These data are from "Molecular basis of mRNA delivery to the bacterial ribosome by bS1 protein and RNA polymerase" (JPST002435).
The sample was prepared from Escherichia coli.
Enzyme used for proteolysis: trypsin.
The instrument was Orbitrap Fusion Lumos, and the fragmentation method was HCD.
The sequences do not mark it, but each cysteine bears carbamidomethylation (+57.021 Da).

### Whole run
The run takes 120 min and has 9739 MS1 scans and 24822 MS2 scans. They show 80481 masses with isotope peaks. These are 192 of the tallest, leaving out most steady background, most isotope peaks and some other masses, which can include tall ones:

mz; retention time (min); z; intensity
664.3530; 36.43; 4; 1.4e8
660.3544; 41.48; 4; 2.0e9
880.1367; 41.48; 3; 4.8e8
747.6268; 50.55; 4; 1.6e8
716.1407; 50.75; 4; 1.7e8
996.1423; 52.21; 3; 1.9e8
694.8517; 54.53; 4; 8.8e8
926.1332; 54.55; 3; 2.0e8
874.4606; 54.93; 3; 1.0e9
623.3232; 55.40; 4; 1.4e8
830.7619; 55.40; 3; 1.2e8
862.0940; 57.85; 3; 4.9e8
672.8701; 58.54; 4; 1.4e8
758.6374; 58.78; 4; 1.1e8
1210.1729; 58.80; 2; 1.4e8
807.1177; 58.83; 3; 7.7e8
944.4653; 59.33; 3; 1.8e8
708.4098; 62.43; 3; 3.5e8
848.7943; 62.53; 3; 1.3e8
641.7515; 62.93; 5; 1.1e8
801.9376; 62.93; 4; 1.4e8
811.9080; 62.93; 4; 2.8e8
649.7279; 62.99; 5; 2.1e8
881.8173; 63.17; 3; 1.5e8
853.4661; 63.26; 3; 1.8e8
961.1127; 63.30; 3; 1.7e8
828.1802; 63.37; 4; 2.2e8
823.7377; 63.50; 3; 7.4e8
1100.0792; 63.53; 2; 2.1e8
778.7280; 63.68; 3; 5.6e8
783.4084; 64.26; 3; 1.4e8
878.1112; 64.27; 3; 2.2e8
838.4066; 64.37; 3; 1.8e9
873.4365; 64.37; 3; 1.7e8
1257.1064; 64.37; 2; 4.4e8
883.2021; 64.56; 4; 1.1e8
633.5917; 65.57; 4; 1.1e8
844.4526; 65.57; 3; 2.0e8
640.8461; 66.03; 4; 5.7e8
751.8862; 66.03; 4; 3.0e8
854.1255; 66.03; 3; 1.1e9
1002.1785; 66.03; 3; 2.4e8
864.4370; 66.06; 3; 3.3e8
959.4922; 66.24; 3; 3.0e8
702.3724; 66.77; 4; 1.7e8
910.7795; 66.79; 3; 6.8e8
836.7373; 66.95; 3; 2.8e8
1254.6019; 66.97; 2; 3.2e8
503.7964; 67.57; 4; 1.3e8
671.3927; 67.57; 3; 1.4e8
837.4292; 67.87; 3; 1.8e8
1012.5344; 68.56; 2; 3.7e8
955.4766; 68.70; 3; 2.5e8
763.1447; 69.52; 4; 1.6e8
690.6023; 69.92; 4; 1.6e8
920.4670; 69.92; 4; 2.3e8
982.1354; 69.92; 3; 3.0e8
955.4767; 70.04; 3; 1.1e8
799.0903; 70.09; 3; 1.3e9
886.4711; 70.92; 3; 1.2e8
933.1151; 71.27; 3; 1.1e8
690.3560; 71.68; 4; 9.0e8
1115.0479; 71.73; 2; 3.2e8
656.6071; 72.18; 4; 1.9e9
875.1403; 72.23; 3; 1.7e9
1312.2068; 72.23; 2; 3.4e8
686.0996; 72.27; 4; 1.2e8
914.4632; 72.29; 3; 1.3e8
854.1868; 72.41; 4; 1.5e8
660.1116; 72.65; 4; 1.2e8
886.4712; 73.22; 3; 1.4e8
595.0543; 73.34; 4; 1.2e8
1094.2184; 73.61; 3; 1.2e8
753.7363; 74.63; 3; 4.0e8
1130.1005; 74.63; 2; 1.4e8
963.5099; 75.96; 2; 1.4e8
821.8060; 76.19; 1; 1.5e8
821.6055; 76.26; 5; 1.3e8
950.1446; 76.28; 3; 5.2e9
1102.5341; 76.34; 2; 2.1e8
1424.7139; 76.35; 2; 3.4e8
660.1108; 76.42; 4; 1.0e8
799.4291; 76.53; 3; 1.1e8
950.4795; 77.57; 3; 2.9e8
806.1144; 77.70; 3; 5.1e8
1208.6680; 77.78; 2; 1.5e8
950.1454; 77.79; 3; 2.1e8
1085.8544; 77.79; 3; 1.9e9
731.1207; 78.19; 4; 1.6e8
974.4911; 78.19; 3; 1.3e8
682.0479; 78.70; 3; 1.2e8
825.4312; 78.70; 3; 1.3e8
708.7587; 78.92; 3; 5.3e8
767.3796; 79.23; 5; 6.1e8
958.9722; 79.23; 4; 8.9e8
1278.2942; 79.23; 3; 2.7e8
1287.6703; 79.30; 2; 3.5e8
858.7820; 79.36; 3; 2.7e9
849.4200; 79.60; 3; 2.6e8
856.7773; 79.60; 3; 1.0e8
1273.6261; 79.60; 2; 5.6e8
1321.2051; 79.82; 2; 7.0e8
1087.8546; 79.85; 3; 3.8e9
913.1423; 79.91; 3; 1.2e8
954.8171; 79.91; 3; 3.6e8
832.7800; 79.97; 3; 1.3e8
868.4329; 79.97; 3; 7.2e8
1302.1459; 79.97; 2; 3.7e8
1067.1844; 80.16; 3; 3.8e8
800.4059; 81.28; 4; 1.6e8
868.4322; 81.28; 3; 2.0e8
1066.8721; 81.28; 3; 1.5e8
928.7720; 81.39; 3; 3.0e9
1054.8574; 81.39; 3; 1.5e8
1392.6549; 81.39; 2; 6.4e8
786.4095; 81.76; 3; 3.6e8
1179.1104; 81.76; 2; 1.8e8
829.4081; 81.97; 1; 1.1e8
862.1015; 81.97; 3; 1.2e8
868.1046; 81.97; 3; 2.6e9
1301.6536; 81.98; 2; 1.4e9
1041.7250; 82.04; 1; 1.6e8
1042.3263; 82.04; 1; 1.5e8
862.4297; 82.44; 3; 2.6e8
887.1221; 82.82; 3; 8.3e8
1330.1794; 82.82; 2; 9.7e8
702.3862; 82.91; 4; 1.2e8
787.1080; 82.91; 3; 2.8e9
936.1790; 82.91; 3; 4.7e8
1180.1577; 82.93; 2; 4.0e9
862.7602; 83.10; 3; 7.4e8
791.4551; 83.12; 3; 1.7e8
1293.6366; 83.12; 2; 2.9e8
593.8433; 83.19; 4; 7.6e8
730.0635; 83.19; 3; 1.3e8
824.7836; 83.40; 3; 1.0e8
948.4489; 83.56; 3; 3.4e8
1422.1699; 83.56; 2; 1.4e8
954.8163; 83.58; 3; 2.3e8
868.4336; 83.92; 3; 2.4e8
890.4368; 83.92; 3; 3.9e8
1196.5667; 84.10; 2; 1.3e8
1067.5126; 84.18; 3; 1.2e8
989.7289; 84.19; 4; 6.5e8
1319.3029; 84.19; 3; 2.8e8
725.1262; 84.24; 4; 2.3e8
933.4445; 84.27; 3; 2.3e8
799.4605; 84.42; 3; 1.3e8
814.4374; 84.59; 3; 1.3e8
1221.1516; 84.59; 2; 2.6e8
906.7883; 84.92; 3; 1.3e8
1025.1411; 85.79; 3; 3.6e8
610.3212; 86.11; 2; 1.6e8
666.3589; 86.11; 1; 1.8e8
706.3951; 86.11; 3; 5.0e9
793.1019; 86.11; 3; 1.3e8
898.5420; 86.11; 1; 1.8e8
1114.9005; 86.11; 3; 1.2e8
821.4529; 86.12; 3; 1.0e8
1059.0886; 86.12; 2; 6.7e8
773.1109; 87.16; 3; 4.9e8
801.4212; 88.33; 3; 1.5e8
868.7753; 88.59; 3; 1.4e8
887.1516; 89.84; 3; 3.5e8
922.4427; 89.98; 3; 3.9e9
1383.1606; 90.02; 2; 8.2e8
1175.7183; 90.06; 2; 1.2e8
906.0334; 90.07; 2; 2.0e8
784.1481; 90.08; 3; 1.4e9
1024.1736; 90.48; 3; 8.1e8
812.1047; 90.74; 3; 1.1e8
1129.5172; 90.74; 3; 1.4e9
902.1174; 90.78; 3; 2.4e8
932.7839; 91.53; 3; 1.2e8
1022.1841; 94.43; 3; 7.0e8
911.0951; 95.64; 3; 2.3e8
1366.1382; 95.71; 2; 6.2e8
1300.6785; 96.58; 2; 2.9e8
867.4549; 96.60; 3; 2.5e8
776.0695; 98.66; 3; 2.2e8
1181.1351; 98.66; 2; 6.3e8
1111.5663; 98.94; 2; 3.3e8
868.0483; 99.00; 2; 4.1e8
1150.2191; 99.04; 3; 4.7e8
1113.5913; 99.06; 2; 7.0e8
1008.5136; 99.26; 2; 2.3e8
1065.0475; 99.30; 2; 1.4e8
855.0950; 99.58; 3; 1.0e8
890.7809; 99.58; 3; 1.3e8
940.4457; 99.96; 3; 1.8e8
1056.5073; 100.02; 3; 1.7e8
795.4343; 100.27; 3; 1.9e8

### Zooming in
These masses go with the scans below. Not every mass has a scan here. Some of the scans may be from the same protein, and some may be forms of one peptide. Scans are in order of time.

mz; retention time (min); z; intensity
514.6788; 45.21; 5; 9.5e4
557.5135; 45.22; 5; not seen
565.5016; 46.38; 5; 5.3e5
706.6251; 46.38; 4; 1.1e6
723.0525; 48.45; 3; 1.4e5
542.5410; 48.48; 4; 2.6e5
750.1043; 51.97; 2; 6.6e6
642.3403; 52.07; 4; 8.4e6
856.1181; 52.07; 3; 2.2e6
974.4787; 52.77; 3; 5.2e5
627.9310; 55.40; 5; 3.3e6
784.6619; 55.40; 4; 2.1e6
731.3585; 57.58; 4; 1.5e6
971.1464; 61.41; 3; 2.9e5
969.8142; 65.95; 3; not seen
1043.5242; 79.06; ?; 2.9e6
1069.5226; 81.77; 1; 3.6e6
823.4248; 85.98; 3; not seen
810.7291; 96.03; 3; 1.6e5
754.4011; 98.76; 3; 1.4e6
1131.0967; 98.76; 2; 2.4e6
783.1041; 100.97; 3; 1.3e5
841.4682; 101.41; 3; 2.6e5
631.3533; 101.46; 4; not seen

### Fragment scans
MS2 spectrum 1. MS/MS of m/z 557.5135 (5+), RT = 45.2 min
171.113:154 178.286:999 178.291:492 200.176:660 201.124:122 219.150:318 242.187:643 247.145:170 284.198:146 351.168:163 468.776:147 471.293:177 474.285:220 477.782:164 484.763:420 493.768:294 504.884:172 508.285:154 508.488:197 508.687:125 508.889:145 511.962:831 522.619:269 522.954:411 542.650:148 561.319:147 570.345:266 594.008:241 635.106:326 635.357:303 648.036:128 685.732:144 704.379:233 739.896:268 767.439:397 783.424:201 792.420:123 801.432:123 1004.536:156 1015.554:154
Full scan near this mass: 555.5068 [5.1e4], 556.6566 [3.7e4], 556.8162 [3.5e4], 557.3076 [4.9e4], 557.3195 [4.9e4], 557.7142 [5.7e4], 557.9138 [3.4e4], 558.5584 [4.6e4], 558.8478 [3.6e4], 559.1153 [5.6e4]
Matched peaks: no assignments
Best match: not identified

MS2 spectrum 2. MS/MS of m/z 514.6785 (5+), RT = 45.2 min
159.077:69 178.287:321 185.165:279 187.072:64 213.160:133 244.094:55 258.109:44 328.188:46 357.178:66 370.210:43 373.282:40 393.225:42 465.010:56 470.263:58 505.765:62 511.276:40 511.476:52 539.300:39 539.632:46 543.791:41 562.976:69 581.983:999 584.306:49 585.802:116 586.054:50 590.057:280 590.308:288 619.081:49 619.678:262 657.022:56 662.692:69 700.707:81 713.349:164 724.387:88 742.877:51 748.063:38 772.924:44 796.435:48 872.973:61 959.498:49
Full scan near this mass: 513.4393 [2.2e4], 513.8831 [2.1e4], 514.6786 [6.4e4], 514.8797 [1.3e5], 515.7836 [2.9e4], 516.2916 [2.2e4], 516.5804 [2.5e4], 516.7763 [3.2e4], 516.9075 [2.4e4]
Matched peaks:
581.983 y17+++
185.165 a2
619.678 y18+++
713.349 b7
213.160 b2
724.387 y21+++
700.707 y20+++
159.077 internal DA-CO
662.692 y19+++
562.976 y16+++
357.178 internal NEL
187.072 internal DA
470.263 b5
244.094 internal NE
511.476 precursor-NH3^5 M+1
959.498 y9
584.306 b6
796.435 y8
539.632 y15+++ M+1
328.188 b3
258.109 internal DAA
772.924 y14++
370.210 y7++
511.276 precursor-NH3^5
373.282 y3
539.300 y15+++
748.063 y22+++
Best match: VIDAANELGAAHVHLVYGHGGDLLK (confidence 0.99)
From: Bifunctional protein GlmU (glmU, P0ACC8)

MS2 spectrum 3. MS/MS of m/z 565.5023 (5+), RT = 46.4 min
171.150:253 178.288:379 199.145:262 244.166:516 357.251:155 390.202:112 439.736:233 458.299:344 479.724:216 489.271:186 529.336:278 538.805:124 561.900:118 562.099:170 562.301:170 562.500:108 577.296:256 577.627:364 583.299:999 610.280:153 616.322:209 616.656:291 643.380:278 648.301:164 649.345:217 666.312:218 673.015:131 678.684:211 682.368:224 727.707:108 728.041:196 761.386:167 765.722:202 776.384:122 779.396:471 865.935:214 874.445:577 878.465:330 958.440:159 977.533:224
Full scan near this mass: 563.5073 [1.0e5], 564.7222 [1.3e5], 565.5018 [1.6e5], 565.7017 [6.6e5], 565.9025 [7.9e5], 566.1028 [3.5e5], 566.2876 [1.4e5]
Matched peaks:
583.299 y16+++
874.445 y16++
244.166 y2
779.396 b7
458.299 y4
878.465 b8
616.656 y17+++ M+1
529.336 y5
643.380 y6
199.145 internal VV
171.150 internal VV-CO
439.736 b8++
682.368 y19+++
977.533 b9
666.312 b6
649.345 y18+++
865.935 y16-NH3++
678.684 b19+++
616.322 y17+++
765.722 b21+++
728.041 b20+++ M+1
489.271 b9++
562.301 precursor-NH3^5 M+1
562.099 precursor-NH3^5
761.386 b7-H2O
648.301 b6-H2O
357.251 y3
538.805 b10++
776.384 y14++
561.900 precursor-H2O^5
390.202 b7++
727.707 b20+++
562.500 precursor-NH3^5 M+2
Best match: EKGYTSLVVVPVGHHSVEDFNATLPK (confidence 0.90)
From: Oxygen-insensitive NAD(P)H nitroreductase (nfsB, P38489)

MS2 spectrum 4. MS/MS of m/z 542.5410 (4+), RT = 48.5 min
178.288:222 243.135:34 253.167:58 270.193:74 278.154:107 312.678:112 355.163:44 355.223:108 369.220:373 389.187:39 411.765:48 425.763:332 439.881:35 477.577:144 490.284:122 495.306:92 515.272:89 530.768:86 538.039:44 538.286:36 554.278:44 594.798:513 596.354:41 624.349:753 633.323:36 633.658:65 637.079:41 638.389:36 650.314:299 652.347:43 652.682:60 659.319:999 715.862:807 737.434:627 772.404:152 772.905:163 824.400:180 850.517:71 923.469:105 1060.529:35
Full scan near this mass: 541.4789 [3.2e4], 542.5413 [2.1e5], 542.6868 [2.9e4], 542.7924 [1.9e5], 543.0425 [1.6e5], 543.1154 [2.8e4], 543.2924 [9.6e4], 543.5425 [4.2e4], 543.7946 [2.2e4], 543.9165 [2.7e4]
Matched peaks:
659.319 y12++
715.862 y13++
624.349 b6
737.434 b7
594.798 y11++
369.220 b7++
425.763 b8++
650.314 y12-H2O++
824.400 y7
772.905 y14++ M+1
772.404 y14++
477.577 y13+++
490.284 b9++
312.678 b6++
278.154 y2
923.469 y8
495.306 b5
515.272 y14+++
530.768 y9++
270.193 b2
850.517 b8
633.658 y18+++ M+1
253.167 b2-NH3
355.163 internal PGAE
538.039 precursor-H2O++++
596.354 a6
389.187 y3-H2O
538.286 precursor-NH3++++
633.323 y18+++
1060.529 y9
439.881 y12+++
243.135 internal EL
Best match: LRPGAELLEGAHVGNFVEMK (confidence 0.99)
From: Bifunctional protein GlmU (glmU, P0ACC8)

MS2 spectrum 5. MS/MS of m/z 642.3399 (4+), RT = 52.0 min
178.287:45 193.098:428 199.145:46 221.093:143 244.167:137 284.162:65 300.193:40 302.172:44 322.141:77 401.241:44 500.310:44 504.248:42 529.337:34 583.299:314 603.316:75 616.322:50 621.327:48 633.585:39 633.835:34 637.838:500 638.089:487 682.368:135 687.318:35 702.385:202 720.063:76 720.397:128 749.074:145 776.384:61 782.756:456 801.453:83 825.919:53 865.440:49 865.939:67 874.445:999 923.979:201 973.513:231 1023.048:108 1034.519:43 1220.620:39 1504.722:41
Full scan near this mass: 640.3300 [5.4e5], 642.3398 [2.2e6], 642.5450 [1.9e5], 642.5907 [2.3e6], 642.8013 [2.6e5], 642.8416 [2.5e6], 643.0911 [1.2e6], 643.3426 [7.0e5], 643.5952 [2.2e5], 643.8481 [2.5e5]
Relative to scan 3, this peptide measures about 257.14 Da lighter. Recurring here: scan 3's y2, y5, y14++, y16++, y16+++, y17+++ and y19+++. Shifted by that mass: scan 3's b8 to 621.327 (b6 here), b9 to 720.397 (b7 here).
Matched peaks:
874.445 y16++
637.838 precursor-H2O++++
638.089 precursor-NH3++++
782.756 y22+++
193.098 a2
583.299 y16+++
973.513 y18++
702.385 b7-H2O
923.979 y17++
749.074 y21+++
221.093 b2
244.167 y2
682.368 y19+++
720.397 b7
1023.048 y19++
801.453 b8-H2O
322.141 b3
720.063 y20+++
603.316 b6-H2O
865.939 y16-NH3++
284.162 internal TSL-H2O
776.384 y14++
825.919 y15++
616.322 y17+++
865.440 y16-H2O++
621.327 b6
199.145 internal VV
302.172 internal TSL
401.241 internal TSLV
1034.519 y9
504.248 b5-H2O
300.193 internal SLV
1220.620 y11
529.337 y5
Best match: GYTSLVVVPVGHHSVEDFNATLPK (confidence 0.99)
From: Oxygen-insensitive NAD(P)H nitroreductase (nfsB, P38489)

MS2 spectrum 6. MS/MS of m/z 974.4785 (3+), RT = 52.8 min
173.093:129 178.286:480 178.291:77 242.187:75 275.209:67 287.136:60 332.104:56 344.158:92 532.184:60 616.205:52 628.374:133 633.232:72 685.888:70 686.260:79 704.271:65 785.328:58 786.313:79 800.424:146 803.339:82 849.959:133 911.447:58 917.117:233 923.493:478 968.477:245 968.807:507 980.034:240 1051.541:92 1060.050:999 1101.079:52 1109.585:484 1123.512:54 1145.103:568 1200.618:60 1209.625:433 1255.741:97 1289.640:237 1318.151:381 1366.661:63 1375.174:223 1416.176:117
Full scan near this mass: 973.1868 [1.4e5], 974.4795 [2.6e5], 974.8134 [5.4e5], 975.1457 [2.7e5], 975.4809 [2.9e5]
Matched peaks:
1060.050 y18++
1145.103 y20++
968.807 precursor-NH3+++
1109.585 y19++
923.493 y16++
1209.625 y21++
1318.151 y23++
968.477 precursor-H2O+++
980.034 y17++
1289.640 y22++
917.117 y24+++
1375.174 y24++
800.424 y14++
628.374 y11++
849.959 y15++
173.093 b2
1255.741 y11
1051.541 y18-NH3++
344.158 b4
803.339 b8
686.260 b7-H2O
786.313 b8-NH3
242.187 internal LK
633.232 b6
685.888 y12++
275.209 y2
704.271 b7
1366.661 y24-NH3++
287.136 b3
1200.618 y21-H2O++
785.328 b8-H2O
332.104 internal NGC
1101.079 y19-NH3++
616.205 b6-NH3
Best match: TANGCEAVCIFVNDDGSRPVLEELKK (confidence 0.99)
From: D-lactate dehydrogenase (ldhA, P52643)

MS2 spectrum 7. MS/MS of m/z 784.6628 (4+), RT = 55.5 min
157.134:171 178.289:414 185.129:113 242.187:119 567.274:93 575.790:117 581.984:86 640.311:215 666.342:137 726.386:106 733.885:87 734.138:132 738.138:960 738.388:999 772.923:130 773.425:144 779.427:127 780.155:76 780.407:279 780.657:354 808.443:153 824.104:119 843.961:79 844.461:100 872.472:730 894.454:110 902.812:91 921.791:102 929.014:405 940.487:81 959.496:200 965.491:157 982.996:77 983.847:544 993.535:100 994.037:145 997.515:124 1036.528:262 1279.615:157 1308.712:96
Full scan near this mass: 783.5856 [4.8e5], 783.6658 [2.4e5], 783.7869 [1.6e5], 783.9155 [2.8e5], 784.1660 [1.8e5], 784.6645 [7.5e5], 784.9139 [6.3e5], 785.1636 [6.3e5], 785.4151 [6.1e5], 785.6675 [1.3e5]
Compared with scan 2, this peptide measures about 566.27 Da heavier. Recurring here: that scan's y9, y14++ and y17+++. Shifted by that mass: that scan's b2 to 779.427 (b7 here), b3 to 894.454 (b8 here), b5 to 1036.528 (b10 here), b7 to 1279.615 (b12 here).
Matched peaks:
872.472 y17++
929.014 y18++
780.657 precursor-NH3++++ M+1
780.407 precursor-NH3++++
1036.528 b10
640.311 b12++
959.496 y9
965.491 b9
1279.615 b12
808.443 y15++
994.037 y19++ M+1
773.425 y14++ M+1
666.342 b6
772.923 y14++
779.427 b7
242.187 y2-H2O
824.104 y24+++
575.790 b11++
894.454 b8
726.386 b21+++
921.791 b27+++
993.535 y19++
844.461 y16++ M+1
1308.712 y12
567.274 b5
902.812 y26+++
581.984 y17+++
843.961 y16++
982.996 b19++
780.155 precursor-H2O++++
Best match: AMVQHVIDAANELGAAHVHLVYGHGGDLLK (confidence 0.99)
From: Bifunctional protein GlmU (glmU, P0ACC8)

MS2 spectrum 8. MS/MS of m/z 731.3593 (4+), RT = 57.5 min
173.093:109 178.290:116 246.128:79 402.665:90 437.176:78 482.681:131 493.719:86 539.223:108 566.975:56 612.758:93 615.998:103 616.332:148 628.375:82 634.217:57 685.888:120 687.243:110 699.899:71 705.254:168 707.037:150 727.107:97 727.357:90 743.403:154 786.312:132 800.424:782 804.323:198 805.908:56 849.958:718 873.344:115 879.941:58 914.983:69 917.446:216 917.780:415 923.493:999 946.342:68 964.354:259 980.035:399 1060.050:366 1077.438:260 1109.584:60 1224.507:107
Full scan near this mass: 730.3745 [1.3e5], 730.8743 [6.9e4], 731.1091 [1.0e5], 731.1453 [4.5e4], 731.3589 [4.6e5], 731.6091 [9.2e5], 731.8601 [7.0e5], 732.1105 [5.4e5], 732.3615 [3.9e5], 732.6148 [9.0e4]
Relative to scan 6, the neutral mass is about 0.99 Da heavier. Recurring here: that scan's y11++, y12++, y14++, y15++, y16++, y17++, y18++ and y19++. Shifted by that mass, divided by the ion's charge: that scan's b6 to 634.217, b7 to 705.254, b8 to 804.323, y24+++ to 917.446.
Matched peaks:
923.493 y16++
800.424 y14++
849.958 y15++
917.780 y24+++ M+1
980.035 y17++
1060.050 y18++
1077.438 b10
964.354 b9
917.446 y24+++
804.323 b8
705.254 b7
743.403 y13++
707.037 y18+++
616.332 y16+++ M+1
786.312 b8-H2O
685.888 y12++
687.243 b7-H2O
173.093 b2
1224.507 b11
615.998 y16+++
727.107 precursor-NH3++++
727.357 precursor-NH3++++ M+1
628.375 y11++
914.983 y16-NH3++
946.342 b9-H2O
1109.584 y19++
634.217 b6
566.975 y15+++
Best match: TAN[Deamidated]GCEAVCIFVNDDGSRPVLEELKK (confidence 0.85); else another sequence or form (confidence 0.15)
From: D-lactate dehydrogenase (ldhA, P52643)

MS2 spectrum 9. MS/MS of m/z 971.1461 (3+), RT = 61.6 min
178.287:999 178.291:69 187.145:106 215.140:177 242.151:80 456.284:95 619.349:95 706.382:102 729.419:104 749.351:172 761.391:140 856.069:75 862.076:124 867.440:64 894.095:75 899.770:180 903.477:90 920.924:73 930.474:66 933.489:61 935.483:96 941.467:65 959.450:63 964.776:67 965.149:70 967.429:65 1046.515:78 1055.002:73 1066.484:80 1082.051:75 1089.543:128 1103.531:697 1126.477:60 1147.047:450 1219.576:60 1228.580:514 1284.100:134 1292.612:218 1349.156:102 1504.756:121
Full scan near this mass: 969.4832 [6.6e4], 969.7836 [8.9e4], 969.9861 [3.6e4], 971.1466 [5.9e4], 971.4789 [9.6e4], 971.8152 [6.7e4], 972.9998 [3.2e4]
Matched peaks:
1103.531 y20++
1228.580 y22++
1147.047 y21++
1292.612 y23++
899.770 y24+++
215.140 b2
1284.100 y23-NH3++
862.076 y23+++
187.145 a2
1349.156 y24++
706.382 b6
619.349 b5
456.284 b4
242.151 internal LQ
1046.515 b18++
1055.002 y19++
965.149 precursor-H2O+++
959.450 y17-NH3++
933.489 y9
1219.576 y22-H2O++
Best match: TLLQYSPSSTNSQPW[Trp->Kynurenin]HFIVASTEEGK (confidence 0.35); else another sequence or form (confidence 0.65)
From: Oxygen-insensitive NAD(P)H nitroreductase (nfsB, P38489), if the peptide is right

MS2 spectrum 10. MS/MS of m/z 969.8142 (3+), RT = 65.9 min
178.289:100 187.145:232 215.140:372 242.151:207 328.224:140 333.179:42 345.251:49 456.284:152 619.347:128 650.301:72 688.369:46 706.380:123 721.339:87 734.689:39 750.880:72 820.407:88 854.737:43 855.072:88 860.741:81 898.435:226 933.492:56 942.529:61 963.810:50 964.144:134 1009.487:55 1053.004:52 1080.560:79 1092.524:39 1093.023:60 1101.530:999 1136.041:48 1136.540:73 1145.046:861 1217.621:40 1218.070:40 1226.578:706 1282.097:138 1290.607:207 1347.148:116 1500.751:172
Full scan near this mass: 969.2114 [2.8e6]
Matched peaks:
1101.530 y20++
1145.046 y21++
1226.578 y22++
215.140 b2
187.145 a2
898.435 y24+++
1290.607 y23++
242.151 internal LQ
1500.751 y13
456.284 b4
328.224 b3
1282.097 y23-NH3++
964.144 precursor-NH3+++
619.347 b5
706.380 b6
1347.148 y24++
820.407 y8
721.339 y7
860.741 y23+++
1080.560 y10
1136.540 y21-NH3++
750.880 y13++
650.301 y6
1093.023 y20-NH3++
933.492 y9
1009.487 y18++
1053.004 y19++
963.810 precursor-H2O+++
1136.041 y21-H2O++
688.369 b6-H2O
333.179 y3
1217.621 y11
1218.070 y22-NH3++
1092.524 y20-H2O++
Best match: TLLQYSPSSTNSQPWHFIVASTEEGK (confidence 0.99)
From: Oxygen-insensitive NAD(P)H nitroreductase (nfsB, P38489)

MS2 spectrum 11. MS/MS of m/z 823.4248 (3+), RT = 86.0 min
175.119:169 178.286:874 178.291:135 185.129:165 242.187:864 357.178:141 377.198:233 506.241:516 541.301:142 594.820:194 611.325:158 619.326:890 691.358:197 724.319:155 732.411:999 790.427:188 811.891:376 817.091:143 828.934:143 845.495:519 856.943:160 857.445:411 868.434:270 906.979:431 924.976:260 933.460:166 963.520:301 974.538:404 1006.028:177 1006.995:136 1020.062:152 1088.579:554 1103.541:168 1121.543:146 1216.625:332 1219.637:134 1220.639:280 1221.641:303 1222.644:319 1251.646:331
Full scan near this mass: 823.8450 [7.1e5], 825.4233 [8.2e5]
Matched peaks:
732.411 y6
619.326 y5
242.187 internal LK
1088.579 y9
845.495 y7
506.241 y4
974.538 y8
811.891 b14++
1216.625 b11
1251.646 y10
868.434 b15++
924.976 b16++
377.198 y3
175.119 y1
1103.541 b10
817.091 precursor-H2O+++
357.178 internal NEL
Best match: VLKADQEFDGLYNELLLEMAR picked at isotope +1 (confidence 0.99)
From: Polyphosphate kinase (ppk, P0A7B2)

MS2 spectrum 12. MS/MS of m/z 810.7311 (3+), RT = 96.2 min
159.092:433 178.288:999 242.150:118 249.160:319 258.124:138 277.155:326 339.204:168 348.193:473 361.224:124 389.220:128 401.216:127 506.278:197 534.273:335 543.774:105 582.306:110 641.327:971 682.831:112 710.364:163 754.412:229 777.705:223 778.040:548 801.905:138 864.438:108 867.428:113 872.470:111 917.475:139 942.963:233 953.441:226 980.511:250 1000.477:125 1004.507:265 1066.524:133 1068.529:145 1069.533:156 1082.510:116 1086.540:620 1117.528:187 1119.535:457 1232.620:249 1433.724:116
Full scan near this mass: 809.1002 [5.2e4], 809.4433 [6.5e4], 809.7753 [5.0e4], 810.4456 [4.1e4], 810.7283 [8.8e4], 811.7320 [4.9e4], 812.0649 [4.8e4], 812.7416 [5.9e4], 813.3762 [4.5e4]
Matched peaks:
778.040 y21+++ M+1
942.963 y17++
953.441 y8
777.705 y21+++
1117.528 y20++
1066.524 y9
1000.477 y18++
682.831 b13++
Best match: VPAYDPE[Methyl]AVAEHAIGMMMTLNR (confidence 0.20); else VPAYDPEAVAE[Methyl]HAIGMMMTLNR (confidence 0.20); else another sequence or form (confidence 0.60)
From: D-lactate dehydrogenase (ldhA, P52643), if the peptide is right

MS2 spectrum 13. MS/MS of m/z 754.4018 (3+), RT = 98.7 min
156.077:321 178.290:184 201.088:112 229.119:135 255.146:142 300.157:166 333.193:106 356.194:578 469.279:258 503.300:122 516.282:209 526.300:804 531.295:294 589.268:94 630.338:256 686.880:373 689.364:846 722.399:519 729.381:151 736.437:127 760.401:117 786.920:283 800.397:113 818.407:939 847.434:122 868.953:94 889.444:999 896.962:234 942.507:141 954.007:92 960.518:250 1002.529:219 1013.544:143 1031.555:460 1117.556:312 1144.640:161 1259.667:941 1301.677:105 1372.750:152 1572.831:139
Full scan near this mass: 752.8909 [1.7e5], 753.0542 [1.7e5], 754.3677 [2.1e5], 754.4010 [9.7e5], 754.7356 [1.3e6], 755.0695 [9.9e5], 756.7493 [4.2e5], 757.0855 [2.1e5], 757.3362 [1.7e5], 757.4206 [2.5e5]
Matched peaks:
889.444 y8
1259.667 b13
818.407 y7
689.364 y6
526.300 y5
356.194 y3
1031.555 b11
156.077 y1
1117.556 y10
531.295 b6
469.279 y4
960.518 b10
1002.529 y9
300.157 internal ALD
1144.640 b12
1372.750 b14
1013.544 b11-H2O
255.146 y2
942.507 b10-H2O
1572.831 b16
229.119 internal LD
847.434 b9
503.300 a6
760.401 b8
800.397 y7-H2O
201.088 internal AE
1301.677 y12
Best match: FGGVGLTQSLALDLAEYGITVH (confidence 0.99)
From: Sorbitol-6-phosphate 2-dehydrogenase (srlD, P05707)

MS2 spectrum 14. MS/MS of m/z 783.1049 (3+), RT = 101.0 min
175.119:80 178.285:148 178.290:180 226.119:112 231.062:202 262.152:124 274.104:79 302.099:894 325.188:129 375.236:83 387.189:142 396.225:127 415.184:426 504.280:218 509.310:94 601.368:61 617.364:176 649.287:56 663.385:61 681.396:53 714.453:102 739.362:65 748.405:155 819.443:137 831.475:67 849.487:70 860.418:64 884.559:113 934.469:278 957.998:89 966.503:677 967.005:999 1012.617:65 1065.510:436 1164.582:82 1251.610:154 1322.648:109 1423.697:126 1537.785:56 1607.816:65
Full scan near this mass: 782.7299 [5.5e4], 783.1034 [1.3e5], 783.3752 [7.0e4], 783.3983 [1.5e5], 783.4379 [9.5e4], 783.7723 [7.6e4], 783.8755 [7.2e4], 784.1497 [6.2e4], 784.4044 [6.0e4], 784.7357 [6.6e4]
Matched peaks:
884.559 y10
714.453 y8
1012.617 y11
601.368 y7
Best match: EGITTLGTAVYSAAQGLLAALAGAK (confidence 0.60); else another sequence or form (confidence 0.40)
From: Fructose-6-phosphate aldolase 2 (fsaB, P58424), if the peptide is right
Probably mixed in: DDAIPQVALTASVMDAMLELSR, 3+, precursor 782.73. Ions: y1 175.119, b2 231.062, y2 262.152, b3 302.099, y3 375.236, b4 415.184, y4 504.280, y5 617.364, b7 739.362, y6 748.405, y7 819.443, y8 934.469, y9 1065.510, y10 1164.582, y11 1251.610, y12 1322.648, y13 1423.697, y15 1607.816

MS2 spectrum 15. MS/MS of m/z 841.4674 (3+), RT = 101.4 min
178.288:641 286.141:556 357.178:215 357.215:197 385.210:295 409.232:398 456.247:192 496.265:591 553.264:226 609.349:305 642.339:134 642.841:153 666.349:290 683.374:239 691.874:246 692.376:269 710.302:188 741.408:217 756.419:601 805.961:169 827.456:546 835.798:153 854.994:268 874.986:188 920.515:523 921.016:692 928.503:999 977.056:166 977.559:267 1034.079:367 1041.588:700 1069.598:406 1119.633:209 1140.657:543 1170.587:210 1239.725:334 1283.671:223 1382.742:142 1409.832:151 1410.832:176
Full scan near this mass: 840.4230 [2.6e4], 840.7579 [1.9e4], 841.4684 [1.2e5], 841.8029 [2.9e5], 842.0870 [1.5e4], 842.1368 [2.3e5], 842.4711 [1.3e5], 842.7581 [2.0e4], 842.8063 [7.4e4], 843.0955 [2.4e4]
Matched peaks:
928.503 y8
1041.588 y9
921.016 y17++ M+1
756.419 y6
496.265 y4
286.141 b3
827.456 y7
1140.657 y10
920.515 y17++
1069.598 y20++
409.232 y3
1034.079 y19++
1239.725 y11
609.349 y5
385.210 b4
666.349 b7-NH3
854.994 y16++
977.559 y18++ M+1
683.374 b7
553.264 b6-NH3
1283.671 b13
357.178 internal GEVA
1170.587 b12
357.215 a4
456.247 b5
1410.832 y13 M+1
977.056 y18++
835.798 precursor-NH3+++
1409.832 y13
1382.742 b14
Best match: VGEVANLMVEAGLVVLTAFISPHR (confidence 0.99)
From: Adenylyl-sulfate kinase (cysC, P0A6J2)

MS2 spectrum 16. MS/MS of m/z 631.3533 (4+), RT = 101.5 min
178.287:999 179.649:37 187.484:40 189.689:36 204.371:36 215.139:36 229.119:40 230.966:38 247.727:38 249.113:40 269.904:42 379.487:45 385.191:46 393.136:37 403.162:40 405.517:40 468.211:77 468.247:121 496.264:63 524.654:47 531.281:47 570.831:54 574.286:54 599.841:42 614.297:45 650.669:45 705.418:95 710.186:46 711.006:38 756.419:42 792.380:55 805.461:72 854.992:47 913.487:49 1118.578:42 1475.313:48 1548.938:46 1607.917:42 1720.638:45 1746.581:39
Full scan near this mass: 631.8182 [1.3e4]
Same neutral mass as scan 15, at another charge and at about the same time. The peaks in common include that scan's y4, y6 and y16++.
Matched peaks:
705.418 y13++
805.461 y15++
496.264 y4
570.831 y10++
913.487 b9
854.992 y16++
756.419 y6
Best match: VGEVANLMVEAGLVVLTAFISPHR (confidence 0.90)
From: Adenylyl-sulfate kinase (cysC, P0A6J2)

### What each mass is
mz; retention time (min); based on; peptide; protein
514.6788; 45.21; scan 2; VIDAANELGAAHVHLVYGHGGDLLK; glmU
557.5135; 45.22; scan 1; unknown; -
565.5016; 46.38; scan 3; EKGYTSLVVVPVGHHSVEDFNATLPK; nfsB
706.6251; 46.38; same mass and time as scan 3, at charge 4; EKGYTSLVVVPVGHHSVEDFNATLPK; nfsB
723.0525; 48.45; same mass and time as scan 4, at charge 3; LRPGAELLEGAHVGNFVEMK; glmU
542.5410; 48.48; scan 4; LRPGAELLEGAHVGNFVEMK; glmU
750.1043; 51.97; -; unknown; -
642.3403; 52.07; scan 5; GYTSLVVVPVGHHSVEDFNATLPK; nfsB
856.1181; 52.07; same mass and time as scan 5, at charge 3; GYTSLVVVPVGHHSVEDFNATLPK; nfsB
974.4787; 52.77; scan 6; TANGCEAVCIFVNDDGSRPVLEELKK; ldhA
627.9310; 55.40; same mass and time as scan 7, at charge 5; AMVQHVIDAANELGAAHVHLVYGHGGDLLK; glmU
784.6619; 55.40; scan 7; AMVQHVIDAANELGAAHVHLVYGHGGDLLK; glmU
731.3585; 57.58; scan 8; TAN[Deamidated]GCEAVCIFVNDDGSRPVLEELKK; ldhA
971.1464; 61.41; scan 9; TLLQYSPSSTNSQPW[Trp->Kynurenin]HFIVASTEEGK (only a guess); nfsB, if the peptide is right
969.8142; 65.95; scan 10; TLLQYSPSSTNSQPWHFIVASTEEGK; nfsB
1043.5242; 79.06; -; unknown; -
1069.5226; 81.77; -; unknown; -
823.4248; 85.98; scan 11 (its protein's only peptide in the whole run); VLKADQEFDGLYNELLLEMAR picked at isotope +1; ppk (rests on one peptide)
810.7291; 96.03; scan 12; VPAYDPE[Methyl]AVAEHAIGMMMTLNR (only a guess); ldhA, if the peptide is right
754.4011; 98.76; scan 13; FGGVGLTQSLALDLAEYGITVH; srlD
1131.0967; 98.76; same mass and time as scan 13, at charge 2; FGGVGLTQSLALDLAEYGITVH; srlD
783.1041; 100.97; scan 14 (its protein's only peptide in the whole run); EGITTLGTAVYSAAQGLLAALAGAK (uncertain); fsaB, if the peptide is right (rests on one peptide)
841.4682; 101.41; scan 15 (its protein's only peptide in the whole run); VGEVANLMVEAGLVVLTAFISPHR; cysC (rests on one peptide)
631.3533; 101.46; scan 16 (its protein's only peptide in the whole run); VGEVANLMVEAGLVVLTAFISPHR; cysC (rests on one peptide)

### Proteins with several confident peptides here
- Scans 2, 4 and 7: 3 peptides of Bifunctional protein GlmU (glmU, P0ACC8). These scans cover residues 34-63 and 332-351 of its 456 residues.
- Scans 3, 5 and 10: 3 peptides of Oxygen-insensitive NAD(P)H nitroreductase (nfsB, P38489). These scans cover residues 32-57 and 180-205 of its 217 residues. Scan 9 may belong here too.